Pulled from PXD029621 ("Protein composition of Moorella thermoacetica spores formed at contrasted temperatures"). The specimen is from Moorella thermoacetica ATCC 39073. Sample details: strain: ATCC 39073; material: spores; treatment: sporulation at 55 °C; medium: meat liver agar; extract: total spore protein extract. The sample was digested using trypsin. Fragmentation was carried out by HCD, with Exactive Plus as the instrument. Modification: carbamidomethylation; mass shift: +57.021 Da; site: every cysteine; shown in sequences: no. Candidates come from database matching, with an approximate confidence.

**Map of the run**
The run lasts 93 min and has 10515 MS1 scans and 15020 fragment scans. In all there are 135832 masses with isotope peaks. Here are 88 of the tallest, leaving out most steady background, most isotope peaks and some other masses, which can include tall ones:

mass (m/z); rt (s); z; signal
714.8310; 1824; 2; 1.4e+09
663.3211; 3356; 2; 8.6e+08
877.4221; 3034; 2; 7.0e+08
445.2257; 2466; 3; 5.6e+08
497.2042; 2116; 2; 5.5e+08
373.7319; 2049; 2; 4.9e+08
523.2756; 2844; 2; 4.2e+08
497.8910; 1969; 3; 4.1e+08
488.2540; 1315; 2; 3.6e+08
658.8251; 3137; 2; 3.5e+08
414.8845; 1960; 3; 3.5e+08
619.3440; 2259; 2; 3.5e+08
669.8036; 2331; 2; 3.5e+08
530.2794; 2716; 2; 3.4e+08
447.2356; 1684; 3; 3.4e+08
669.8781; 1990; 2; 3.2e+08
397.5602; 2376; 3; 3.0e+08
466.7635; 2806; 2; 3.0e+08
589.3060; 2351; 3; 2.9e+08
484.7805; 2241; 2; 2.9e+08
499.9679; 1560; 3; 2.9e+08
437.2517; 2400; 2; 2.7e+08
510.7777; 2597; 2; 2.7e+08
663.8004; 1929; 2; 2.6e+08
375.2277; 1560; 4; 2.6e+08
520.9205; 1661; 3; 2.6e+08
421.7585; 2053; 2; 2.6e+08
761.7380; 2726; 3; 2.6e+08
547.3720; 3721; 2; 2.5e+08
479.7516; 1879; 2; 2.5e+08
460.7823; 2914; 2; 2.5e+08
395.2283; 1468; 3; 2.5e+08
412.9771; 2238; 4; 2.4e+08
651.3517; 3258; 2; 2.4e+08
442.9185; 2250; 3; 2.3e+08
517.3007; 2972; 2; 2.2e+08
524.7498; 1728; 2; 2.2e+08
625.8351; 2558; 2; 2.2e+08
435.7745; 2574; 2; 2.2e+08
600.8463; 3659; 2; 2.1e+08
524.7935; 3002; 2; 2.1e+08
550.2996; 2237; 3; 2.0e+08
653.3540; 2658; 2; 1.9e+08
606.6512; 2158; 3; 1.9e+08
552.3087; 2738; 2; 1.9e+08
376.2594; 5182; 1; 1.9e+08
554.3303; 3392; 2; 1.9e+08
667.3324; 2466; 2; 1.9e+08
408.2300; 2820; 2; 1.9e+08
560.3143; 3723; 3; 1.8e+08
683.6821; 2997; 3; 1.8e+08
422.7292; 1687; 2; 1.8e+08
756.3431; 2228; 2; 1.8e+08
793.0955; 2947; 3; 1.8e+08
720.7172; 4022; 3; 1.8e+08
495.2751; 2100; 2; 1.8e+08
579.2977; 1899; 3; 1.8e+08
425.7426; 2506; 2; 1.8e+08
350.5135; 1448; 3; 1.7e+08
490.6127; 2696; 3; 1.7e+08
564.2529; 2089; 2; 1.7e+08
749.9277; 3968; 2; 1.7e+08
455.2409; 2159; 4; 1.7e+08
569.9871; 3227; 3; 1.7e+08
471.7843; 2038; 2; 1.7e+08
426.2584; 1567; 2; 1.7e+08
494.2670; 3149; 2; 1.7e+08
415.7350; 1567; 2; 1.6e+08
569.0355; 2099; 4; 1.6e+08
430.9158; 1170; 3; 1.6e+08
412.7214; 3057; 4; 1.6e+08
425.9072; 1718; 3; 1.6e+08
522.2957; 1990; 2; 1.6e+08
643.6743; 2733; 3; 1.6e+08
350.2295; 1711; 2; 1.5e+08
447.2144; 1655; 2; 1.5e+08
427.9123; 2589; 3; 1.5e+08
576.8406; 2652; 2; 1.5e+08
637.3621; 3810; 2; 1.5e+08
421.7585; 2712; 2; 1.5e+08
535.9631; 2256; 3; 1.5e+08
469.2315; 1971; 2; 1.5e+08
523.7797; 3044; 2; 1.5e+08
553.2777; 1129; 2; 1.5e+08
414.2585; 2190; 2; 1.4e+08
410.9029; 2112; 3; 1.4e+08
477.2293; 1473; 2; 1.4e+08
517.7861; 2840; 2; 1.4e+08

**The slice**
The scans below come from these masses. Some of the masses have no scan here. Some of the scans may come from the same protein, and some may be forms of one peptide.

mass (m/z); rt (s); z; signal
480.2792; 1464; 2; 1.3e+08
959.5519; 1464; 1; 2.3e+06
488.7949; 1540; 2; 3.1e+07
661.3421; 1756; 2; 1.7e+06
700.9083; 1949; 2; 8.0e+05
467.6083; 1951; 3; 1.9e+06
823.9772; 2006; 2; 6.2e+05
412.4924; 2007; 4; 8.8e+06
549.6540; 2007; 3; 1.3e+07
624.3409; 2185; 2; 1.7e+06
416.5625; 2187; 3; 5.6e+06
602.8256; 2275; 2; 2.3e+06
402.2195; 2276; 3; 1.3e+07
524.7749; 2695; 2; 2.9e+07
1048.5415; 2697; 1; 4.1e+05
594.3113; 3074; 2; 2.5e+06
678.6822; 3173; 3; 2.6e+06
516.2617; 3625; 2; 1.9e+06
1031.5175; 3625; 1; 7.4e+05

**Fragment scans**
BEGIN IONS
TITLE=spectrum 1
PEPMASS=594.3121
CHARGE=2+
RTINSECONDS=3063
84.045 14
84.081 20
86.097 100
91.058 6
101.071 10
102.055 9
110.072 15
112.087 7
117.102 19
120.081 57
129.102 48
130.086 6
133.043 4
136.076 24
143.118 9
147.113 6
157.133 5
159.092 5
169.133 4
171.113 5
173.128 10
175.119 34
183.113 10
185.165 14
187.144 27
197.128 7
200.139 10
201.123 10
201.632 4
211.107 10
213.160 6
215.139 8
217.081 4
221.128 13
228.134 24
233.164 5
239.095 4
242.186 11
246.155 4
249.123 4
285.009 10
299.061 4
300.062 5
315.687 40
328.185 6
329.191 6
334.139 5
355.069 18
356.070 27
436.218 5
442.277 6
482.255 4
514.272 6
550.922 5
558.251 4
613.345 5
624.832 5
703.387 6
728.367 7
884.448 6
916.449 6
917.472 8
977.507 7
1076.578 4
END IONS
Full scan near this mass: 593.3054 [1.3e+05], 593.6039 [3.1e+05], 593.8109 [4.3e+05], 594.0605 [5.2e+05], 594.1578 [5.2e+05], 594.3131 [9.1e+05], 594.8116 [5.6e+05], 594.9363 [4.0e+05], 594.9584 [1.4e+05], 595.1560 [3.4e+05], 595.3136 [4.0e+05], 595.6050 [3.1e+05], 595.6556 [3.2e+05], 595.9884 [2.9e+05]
Possible sequences:
* [-17.0265]-QLAFDVEARR (probable, 90%)
Peaks accounted for: imm L/I = 86.097, imm F = 120.081, y(5)^2 = 315.687, y(1) = 175.119, a(1) = 84.045, imm Q = 101.071, imm E = 102.055, imm R-NH3 = 112.087, y(6)-NH3 = 728.367, a(2) = 197.128, y(4)-NH3 = 514.272, y(5)-NH3 = 613.345, AFD internal = 334.139, y(8)^2 = 482.255, y(9) = 1076.578, b(5) = 558.251

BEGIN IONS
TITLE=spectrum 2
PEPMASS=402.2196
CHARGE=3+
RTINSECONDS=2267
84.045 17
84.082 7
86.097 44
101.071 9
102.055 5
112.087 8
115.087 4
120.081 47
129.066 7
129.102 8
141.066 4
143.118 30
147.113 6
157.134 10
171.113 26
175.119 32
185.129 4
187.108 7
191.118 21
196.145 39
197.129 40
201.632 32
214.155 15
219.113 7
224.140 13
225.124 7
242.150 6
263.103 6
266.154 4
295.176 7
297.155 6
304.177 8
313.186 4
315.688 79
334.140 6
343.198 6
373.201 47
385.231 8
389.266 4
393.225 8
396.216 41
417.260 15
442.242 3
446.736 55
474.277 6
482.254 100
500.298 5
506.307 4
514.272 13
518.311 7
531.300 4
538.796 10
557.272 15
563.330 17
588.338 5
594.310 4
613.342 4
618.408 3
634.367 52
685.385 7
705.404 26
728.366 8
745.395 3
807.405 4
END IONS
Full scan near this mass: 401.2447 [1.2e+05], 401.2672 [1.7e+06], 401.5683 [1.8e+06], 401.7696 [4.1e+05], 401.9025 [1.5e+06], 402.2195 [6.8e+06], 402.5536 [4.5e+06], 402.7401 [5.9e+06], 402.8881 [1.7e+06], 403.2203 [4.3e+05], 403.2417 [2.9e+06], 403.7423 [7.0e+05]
Against scan 1, the neutral mass is about 17.03 Da heavier. Shared peaks include that scan's y(1), y(5)^2 and y(8)^2.
Possible sequences:
* QLAFDVEARR (secure, 99%)
Peaks accounted for: y(8)^2 = 482.254, y(5)^2 = 315.688, y(7)^2 = 446.736, y(6)^2 = 373.201, imm F = 120.081, imm L/I = 86.097, parent-H2O^3 = 396.216, y(1) = 175.119, y(3)^2 = 201.632, AF-CO internal = 191.118, imm E-H2O = 84.045, b(5)-H2O = 557.272, a(2) = 214.155, b(2)-H2O = 224.140, y(4)-NH3 = 514.272, y(9)^2 = 538.796, LA-CO internal = 157.134, a(1) = 101.071, y(6)-NH3 = 728.366, imm R-NH3 = 112.087, y(3)-NH3 = 385.231, b(2)-NH3 = 225.124, AF internal = 219.113, b(3)-H2O = 295.176, AFD internal = 334.140, b(2) = 242.150, FD internal = 263.103, imm E = 102.055, y(4) = 531.300, y(4)^2 = 266.154, y(5)-NH3 = 613.342, LA internal = 185.129, b(3) = 313.186, b(4)-H2O = 442.242, y(6) = 745.395
Probable co-eluting peptide: VAAGLAFR, charge 2, m/z 402.74; its peaks: b(2) = 171.113, y(3) = 393.225, y(4) = 506.307, y(5) = 563.330, y(6) = 634.367, y(7) = 705.404

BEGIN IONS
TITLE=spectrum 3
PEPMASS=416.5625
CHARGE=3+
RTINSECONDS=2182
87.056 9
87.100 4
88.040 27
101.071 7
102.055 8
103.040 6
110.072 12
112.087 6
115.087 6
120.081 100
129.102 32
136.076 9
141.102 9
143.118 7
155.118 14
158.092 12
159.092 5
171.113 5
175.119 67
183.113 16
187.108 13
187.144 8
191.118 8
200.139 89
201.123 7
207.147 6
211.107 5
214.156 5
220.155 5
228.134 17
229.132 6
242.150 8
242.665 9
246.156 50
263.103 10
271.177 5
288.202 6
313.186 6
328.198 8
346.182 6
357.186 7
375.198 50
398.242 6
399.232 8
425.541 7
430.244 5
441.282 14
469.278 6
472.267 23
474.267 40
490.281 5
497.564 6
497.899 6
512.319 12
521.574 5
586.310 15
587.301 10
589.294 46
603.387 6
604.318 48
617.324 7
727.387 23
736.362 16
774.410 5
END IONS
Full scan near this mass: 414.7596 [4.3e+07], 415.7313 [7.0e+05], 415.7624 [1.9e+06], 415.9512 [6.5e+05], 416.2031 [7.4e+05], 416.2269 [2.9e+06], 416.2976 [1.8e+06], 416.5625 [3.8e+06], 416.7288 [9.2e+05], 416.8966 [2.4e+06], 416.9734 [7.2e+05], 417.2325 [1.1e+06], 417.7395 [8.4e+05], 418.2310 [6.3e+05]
Possible sequences:
* AKQLAFDVEAR (secure, 99%)
Peaks accounted for: imm F = 120.081, b(2) = 200.139, y(1) = 175.119, y(2) = 246.156, y(3) = 375.198, y(5) = 589.294, y(4) = 474.267, imm D = 88.040, y(6) = 736.362, b(2)-NH3 = 183.113, b(4) = 441.282, b(5) = 512.319, y(1)-NH3 = 158.092, FD internal = 263.103, QL internal = 242.150, b(3) = 328.198, imm E = 102.055, y(3)-H2O = 357.186, imm Q = 101.071, y(2)-NH3 = 229.132, QLA internal = 313.186, imm R-NH3 = 112.087, b(7) = 774.410, QL-CO internal = 214.156

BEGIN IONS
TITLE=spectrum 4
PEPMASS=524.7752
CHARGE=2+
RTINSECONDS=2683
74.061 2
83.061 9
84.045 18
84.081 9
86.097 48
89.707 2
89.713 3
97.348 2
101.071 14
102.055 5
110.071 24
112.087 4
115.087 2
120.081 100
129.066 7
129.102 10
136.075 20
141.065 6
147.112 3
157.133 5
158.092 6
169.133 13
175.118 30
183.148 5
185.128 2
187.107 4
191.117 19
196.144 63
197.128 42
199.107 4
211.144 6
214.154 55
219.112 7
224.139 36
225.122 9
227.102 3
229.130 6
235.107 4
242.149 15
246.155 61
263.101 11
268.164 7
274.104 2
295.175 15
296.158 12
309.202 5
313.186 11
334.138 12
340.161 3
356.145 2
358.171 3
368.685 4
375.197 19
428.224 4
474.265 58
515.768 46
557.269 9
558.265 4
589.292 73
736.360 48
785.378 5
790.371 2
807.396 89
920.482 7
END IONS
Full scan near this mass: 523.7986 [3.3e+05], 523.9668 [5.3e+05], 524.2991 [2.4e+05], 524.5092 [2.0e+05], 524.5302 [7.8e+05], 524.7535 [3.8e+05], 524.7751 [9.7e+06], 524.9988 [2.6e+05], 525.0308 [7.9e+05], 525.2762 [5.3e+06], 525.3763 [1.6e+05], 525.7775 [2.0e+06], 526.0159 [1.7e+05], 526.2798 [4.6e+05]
Compared with scan 2, this peptide measures about 156.10 Da lighter. The peaks in common include scan 2's b(2), b(3) and y(1). Shifted by that mass, divided by the ion's charge: that scan's y(4) to 375.197 (y(3) here), y(6) to 589.292 (y(5) here), y(7)^2 to 368.685 (y(6)^2 here).
Possible sequences:
* QLAFDVEAR (secure, 99%)
Peaks accounted for: imm F = 120.081, y(7) = 807.396, y(5) = 589.292, y(2) = 246.155, y(4) = 474.265, a(2) = 214.154, y(6) = 736.360, imm L/I = 86.097, parent-H2O^2 = 515.768, b(2)-H2O = 224.139, y(1) = 175.118, y(3) = 375.197, AF-CO internal = 191.117, imm E-H2O = 84.045, b(2) = 242.149, b(3)-H2O = 295.175, a(1) = 101.071, AFD internal = 334.138, b(3)-NH3 = 296.158, FD internal = 263.101, b(3) = 313.186, b(2)-NH3 = 225.122, b(5)-H2O = 557.269, AF internal = 219.112, y(8) = 920.482, y(2)-NH3 = 229.130, y(1)-NH3 = 158.092, LA-CO internal = 157.133, imm E = 102.055, b(7)-H2O = 785.378, imm R-NH3 = 112.087, FD-CO internal = 235.107, y(6)^2 = 368.685, y(3)-NH3 = 358.171, y(7)-NH3 = 790.371, LA internal = 185.128

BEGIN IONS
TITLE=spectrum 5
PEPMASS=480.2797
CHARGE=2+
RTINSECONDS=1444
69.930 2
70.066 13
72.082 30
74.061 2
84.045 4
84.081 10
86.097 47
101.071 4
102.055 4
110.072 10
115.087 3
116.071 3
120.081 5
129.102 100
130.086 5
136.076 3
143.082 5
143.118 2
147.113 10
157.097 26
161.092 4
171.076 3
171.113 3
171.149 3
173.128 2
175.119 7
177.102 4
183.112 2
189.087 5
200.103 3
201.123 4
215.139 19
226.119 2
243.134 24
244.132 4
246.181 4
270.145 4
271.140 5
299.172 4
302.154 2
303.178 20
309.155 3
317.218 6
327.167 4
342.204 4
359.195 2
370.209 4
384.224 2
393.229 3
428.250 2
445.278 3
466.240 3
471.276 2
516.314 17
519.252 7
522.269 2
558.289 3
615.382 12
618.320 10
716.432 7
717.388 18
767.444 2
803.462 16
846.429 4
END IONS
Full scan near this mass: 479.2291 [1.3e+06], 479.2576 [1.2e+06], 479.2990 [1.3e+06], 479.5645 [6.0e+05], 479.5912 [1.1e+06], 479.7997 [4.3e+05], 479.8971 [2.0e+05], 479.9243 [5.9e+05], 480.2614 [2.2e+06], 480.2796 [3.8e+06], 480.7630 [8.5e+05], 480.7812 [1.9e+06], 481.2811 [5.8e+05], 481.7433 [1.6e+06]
Possible sequences:
* GVSTVAQAVK (secure, 99%)
Peaks accounted for: a(2) = 129.102, imm V = 72.082, b(2) = 157.097, y(5) = 516.314, y(8) = 803.462, y(6) = 615.382, y(1) = 147.113, imm K-NH3 = 84.081, y(7) = 716.432, y(3) = 317.218, AQA internal = 271.140, y(1)-NH3 = 130.086, ST internal = 189.087, ST-CO internal = 161.092, y(2) = 246.181, imm Q-NH3 = 84.045, b(4)-H2O = 327.167, TV internal = 201.123, VAQ internal = 299.172, imm Q = 101.071, VAQA internal = 370.209, b(3) = 244.132, ST-H2O internal = 171.076, AQ internal = 200.103, y(4) = 445.278, VA internal = 171.113, y(8)-H2O^2 = 393.229, VA-CO internal = 143.118, b(3)-H2O = 226.119, imm T = 74.061, TV-CO internal = 173.128, TV-H2O internal = 183.112, parent-H2O^2 = 471.276, y(4)-NH3 = 428.250, STVA internal = 359.195

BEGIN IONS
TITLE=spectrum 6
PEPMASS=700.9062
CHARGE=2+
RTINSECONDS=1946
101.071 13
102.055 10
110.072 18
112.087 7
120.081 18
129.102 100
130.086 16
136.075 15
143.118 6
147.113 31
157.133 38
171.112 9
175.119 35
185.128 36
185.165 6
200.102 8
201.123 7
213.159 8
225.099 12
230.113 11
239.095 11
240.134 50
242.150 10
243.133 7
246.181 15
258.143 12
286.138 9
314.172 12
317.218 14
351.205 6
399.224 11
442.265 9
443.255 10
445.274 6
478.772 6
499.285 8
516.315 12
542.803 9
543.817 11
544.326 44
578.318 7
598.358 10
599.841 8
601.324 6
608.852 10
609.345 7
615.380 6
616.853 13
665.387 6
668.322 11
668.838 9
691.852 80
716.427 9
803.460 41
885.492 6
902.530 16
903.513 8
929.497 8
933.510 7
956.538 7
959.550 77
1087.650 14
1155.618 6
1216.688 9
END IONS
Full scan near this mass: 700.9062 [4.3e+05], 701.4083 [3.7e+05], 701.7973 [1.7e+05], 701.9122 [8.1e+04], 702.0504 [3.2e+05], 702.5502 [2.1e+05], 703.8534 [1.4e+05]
Compared with scan 5, this peptide measures about 441.25 Da heavier. Shared peaks include scan 5's y(1), y(2), y(3), y(4), y(5), y(6), y(7) and y(8). Shifted by that mass: scan 5's b(2) to 598.358 (b(6) here).
Possible sequences:
* ALEKGVSTVAQAVK (secure, 99%)
Peaks accounted for: y(1)-H2O = 129.102, y(10) = 959.550, EK-H2O internal = 240.134, y(11)^2 = 544.326, y(8) = 803.460, a(2) = 157.133, b(2) = 185.128, y(1) = 147.113, y(1)-NH3 = 130.086, y(9) = 902.530, y(2) = 246.181, y(3) = 317.218, y(11) = 1087.650, imm Q = 101.071, EK internal = 258.143, b(3) = 314.172, y(5) = 516.315, b(6) = 598.358, imm E = 102.055, y(12)^2 = 608.852, b(9)^2 = 443.255, b(4) = 442.265, VA internal = 171.112, y(7) = 716.427, y(12) = 1216.688, b(11)^2 = 542.803, y(12)-H2O^2 = 599.841, b(5) = 499.285, AQ internal = 200.102, LE internal = 243.133, TV internal = 201.123, b(10) = 956.538, b(12)^2 = 578.318, y(4) = 445.274, b(10)^2 = 478.772, b(12) = 1155.618, b(9) = 885.492, VA-CO internal = 143.118, y(13)^2 = 665.387, y(6) = 615.380

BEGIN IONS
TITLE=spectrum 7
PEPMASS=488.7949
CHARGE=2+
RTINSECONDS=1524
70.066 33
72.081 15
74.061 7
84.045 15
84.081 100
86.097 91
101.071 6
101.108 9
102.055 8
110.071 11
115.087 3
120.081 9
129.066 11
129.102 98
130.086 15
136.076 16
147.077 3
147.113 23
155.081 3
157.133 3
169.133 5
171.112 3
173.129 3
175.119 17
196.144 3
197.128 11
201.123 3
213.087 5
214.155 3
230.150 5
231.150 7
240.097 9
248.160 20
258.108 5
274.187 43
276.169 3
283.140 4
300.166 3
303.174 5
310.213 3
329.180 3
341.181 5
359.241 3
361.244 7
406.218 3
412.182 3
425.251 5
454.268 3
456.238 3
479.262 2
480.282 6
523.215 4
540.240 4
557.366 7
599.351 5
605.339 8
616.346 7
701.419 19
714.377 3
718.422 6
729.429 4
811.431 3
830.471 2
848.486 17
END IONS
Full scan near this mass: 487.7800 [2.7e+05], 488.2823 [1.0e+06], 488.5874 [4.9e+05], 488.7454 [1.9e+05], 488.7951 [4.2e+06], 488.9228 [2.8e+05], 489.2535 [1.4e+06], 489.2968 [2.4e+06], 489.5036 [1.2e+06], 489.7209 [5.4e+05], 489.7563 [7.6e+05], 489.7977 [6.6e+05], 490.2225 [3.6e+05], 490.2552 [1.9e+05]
Possible sequences:
* KFGSPVITK (secure, 99%)
Peaks accounted for: imm K-NH3 = 84.081, y(1)-H2O = 129.102, imm L/I = 86.097, imm P = 70.066, y(1) = 147.113, y(2) = 248.160, y(7) = 701.419, y(8) = 848.486, imm V = 72.081, y(1)-NH3 = 130.086, imm F = 120.081, a(1) = 101.108, y(5) = 557.366, imm T = 74.061, b(6) = 616.346, y(3) = 361.244, parent-NH3^2 = 480.282, GSPV internal = 341.181, y(2)-H2O = 230.150, b(7) = 729.429, PVI internal = 310.213, b(6)-NH3^2 = 300.166, b(2) = 276.169, b(8) = 830.471

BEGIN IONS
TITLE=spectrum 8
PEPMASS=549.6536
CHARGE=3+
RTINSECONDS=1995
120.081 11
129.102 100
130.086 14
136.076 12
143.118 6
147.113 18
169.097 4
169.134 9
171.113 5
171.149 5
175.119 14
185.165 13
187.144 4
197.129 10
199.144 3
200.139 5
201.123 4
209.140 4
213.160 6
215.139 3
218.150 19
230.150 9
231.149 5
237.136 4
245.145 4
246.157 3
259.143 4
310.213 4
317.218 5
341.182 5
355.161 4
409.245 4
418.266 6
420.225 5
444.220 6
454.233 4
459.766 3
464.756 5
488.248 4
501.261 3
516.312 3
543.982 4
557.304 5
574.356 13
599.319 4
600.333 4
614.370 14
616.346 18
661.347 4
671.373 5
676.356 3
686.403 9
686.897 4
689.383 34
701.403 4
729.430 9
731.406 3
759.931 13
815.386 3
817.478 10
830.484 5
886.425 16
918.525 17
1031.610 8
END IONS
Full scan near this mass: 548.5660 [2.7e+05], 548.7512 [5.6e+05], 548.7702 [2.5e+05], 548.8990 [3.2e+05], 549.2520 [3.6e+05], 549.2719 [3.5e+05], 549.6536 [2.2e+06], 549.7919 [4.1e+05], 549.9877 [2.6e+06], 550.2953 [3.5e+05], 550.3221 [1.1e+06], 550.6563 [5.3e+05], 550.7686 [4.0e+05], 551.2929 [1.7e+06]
Compared with scan 7, the neutral mass is about 670.36 Da heavier. The peaks in common include scan 7's b(6), b(7), b(8) and y(1). Moved by the same mass: scan 7's y(2) to 918.525 (y(9) here), y(3) to 1031.610 (y(10) here).
Possible sequences:
* KFGSPVITKDGVTVAK (secure, 99%)
Peaks accounted for: y(1)-H2O = 129.102, y(7) = 689.383, y(2) = 218.150, y(1) = 147.113, b(6) = 616.346, y(9) = 918.525, y(12)^2 = 614.370, y(1)-NH3 = 130.086, y(6) = 574.356, VI-CO internal = 185.165, y(15)^2 = 759.931, imm F = 120.081, y(8) = 817.478, PV internal = 197.129, PV-CO internal = 169.134, TK internal = 230.150, b(7) = 729.430, y(10) = 1031.610, VI internal = 213.160, y(4) = 418.266, VA-CO internal = 143.118, GSPV internal = 341.182, y(3) = 317.218, b(4) = 420.225, VA internal = 171.113, b(11)-NH3^2 = 557.304, y(2)-H2O = 200.139, y(7)-H2O = 671.373, b(8) = 830.484, b(6)-NH3 = 599.319, parent-NH3^3 = 543.982, PVI internal = 310.213, IT-CO internal = 187.144, y(2)-NH3 = 201.123, y(8)^2 = 409.245, b(5)^2 = 259.143, IT internal = 215.139, y(9)^2 = 459.766, y(10)^2 = 516.312

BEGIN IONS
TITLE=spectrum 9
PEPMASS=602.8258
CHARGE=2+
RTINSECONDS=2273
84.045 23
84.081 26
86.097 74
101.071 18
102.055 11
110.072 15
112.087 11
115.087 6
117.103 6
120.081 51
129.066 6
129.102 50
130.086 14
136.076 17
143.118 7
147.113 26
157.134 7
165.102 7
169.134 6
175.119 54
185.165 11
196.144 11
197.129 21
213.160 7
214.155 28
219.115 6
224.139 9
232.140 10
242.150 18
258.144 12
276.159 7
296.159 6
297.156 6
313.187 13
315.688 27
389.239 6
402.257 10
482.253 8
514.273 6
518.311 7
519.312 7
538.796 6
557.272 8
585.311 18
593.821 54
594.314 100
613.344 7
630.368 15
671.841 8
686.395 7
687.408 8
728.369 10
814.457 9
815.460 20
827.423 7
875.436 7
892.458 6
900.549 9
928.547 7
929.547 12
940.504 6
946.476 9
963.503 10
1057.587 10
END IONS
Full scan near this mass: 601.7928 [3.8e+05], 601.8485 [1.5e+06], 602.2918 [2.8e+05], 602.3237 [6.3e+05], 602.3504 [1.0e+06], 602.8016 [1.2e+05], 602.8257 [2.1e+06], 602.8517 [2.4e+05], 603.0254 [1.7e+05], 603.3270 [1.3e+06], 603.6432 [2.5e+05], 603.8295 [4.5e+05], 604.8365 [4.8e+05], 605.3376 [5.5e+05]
The same neutral mass as scan 2, in a different charge state and at about the same time. The peaks in common include scan 2's b(2), b(3), y(1), y(5)^2, y(8)^2 and y(9)^2.
Possible sequences:
* QLAFDVEARR (secure, 99%)
Peaks accounted for: parent-NH3^2 = 594.314, imm L/I = 86.097, y(1) = 175.119, parent-H2O^2 = 593.821, imm F = 120.081, a(2) = 214.155, y(5)^2 = 315.688, imm E-H2O = 84.045, a(1) = 101.071, b(2) = 242.150, y(5) = 630.368, b(3) = 313.187, imm R-NH3 = 112.087, imm E = 102.055, y(6)-NH3 = 728.369, y(8) = 963.503, y(3) = 402.257, y(8)-NH3 = 946.476, b(2)-H2O = 224.139, y(8)^2 = 482.253, b(5)-H2O = 557.272, y(5)-NH3 = 613.344, y(7)-NH3 = 875.436, AF internal = 219.115, y(4)-NH3 = 514.273, y(7) = 892.458, b(3)-NH3 = 296.159, y(9)^2 = 538.796
Probable co-eluting peptide: RFLTPAQLEK, charge 2, m/z 601.85; its peaks: y(1) = 147.113, y(3) = 389.239, b(4) = 518.311, b(6) = 686.395, b(7) = 814.457

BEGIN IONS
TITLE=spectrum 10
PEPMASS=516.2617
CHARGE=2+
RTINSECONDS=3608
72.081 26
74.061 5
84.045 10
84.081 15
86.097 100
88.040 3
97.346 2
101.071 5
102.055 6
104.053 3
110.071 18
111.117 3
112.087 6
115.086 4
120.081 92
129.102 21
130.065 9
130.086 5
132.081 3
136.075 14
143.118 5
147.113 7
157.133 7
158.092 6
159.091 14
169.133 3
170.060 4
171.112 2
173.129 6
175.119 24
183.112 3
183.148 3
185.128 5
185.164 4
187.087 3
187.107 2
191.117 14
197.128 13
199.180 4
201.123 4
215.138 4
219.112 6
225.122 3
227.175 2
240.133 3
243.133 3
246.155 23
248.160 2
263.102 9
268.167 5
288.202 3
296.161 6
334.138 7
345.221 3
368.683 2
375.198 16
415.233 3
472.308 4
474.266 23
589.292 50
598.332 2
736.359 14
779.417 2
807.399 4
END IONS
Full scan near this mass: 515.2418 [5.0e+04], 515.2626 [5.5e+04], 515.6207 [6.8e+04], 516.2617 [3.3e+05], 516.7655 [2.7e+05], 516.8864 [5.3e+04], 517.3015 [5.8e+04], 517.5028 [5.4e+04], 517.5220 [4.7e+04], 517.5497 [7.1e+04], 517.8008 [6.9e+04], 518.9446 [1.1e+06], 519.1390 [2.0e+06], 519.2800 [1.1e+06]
Compared with scan 4, this peptide measures about 17.03 Da lighter. The peaks in common include scan 4's y(1), y(2), y(3), y(4), y(5), y(6), y(6)^2 and y(7). Moved by the same mass: scan 4's b(2) to 225.122, b(3) to 296.161.
Possible sequences:
* [-17.0265]-QLAFDVEAR (secure, 99%)
Peaks accounted for: imm L/I = 86.097, imm F = 120.081, y(5) = 589.292, imm V = 72.081, y(1) = 175.119, y(2) = 246.155, y(4) = 474.266, y(3) = 375.198, y(6) = 736.359, AF-CO internal = 191.117, a(2) = 197.128, a(1) = 84.045, FD internal = 263.102, LA-CO internal = 157.133, AFD internal = 334.138, y(1)-NH3 = 158.092, imm R-NH3 = 112.087, b(3) = 296.161, imm E = 102.055, AF internal = 219.112, LA internal = 185.128, a(3) = 268.167, imm Q = 101.071, y(7) = 807.399, imm D = 88.040, b(2) = 225.122, y(6)^2 = 368.683

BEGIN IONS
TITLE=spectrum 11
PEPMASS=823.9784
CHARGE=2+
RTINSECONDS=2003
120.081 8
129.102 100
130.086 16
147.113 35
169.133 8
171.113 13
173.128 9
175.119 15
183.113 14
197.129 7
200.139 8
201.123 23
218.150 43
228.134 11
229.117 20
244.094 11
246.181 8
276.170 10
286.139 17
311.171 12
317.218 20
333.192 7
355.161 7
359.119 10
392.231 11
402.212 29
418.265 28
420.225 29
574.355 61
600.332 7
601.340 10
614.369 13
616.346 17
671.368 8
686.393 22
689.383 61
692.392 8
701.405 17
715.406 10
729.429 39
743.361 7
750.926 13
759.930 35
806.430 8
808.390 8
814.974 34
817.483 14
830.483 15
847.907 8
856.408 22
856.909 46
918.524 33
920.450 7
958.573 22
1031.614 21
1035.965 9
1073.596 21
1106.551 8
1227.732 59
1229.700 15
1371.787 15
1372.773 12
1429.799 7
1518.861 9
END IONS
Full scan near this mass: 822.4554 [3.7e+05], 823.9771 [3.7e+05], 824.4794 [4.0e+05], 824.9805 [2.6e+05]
Same neutral mass as scan 8, in a different charge state and at about the same time. Recurring here: scan 8's y(4), y(6), y(7), y(8), y(9), y(10), y(12)^2 and y(15)^2.
Possible sequences:
* KFGSPVITKDGVTVAK (secure, 99%)
Peaks accounted for: y(1)-H2O = 129.102, y(6) = 574.355, y(7) = 689.383, y(12) = 1227.732, y(2) = 218.150, b(7) = 729.429, y(1) = 147.113, y(15)^2 = 759.930, parent-H2O^2 = 814.974, y(9) = 918.524, b(4)-H2O = 402.212, b(4) = 420.225, y(4) = 418.265, y(2)-NH3 = 201.123, y(14)^2 = 686.393, b(9) = 958.573, b(10) = 1073.596, y(10) = 1031.614, y(3) = 317.218, b(6) = 616.346, y(1)-NH3 = 130.086, b(8) = 830.483, y(14) = 1371.787, y(8) = 817.483, y(12)^2 = 614.369, VA internal = 171.113, b(15)^2 = 750.926, a(4) = 392.231, b(2) = 276.170, b(14)^2 = 715.406, y(15) = 1518.861, PV-CO internal = 169.133, y(7)-H2O = 671.368, imm F = 120.081, y(2)-H2O = 200.139, PV internal = 197.129, b(3) = 333.192, b(14) = 1429.799

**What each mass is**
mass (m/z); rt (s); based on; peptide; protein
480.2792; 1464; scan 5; GVSTVAQAVK; groEL1
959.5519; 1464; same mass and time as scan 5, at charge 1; GVSTVAQAVK; groEL1
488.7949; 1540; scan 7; KFGSPVITK; groEL1
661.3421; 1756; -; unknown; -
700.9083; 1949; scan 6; ALEKGVSTVAQAVK; groEL1
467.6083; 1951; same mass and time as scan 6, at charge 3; ALEKGVSTVAQAVK; groEL1
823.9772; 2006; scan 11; KFGSPVITKDGVTVAK; groEL1
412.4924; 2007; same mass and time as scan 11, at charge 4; KFGSPVITKDGVTVAK; groEL1
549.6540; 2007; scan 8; KFGSPVITKDGVTVAK; groEL1
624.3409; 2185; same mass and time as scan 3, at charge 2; AKQLAFDVEAR; groEL1
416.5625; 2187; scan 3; AKQLAFDVEAR; groEL1
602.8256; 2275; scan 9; QLAFDVEARR; groEL1
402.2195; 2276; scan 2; QLAFDVEARR; groEL1
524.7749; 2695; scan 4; QLAFDVEAR; groEL1
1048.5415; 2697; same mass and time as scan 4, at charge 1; QLAFDVEAR; groEL1
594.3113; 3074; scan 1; [-17.0265]-QLAFDVEARR; groEL1
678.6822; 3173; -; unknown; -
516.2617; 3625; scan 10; [-17.0265]-QLAFDVEAR; groEL1
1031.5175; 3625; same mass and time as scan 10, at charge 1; [-17.0265]-QLAFDVEAR; groEL1

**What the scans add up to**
- Scans 1, 2, 3, 4, 5, 6, 7, 8, 9, 10 and 11: 7 peptides of Chaperonin GroEL 1 (groEL1, Q2RL13). These scans cover residues 3-28 and 43-58 of its 539 residues.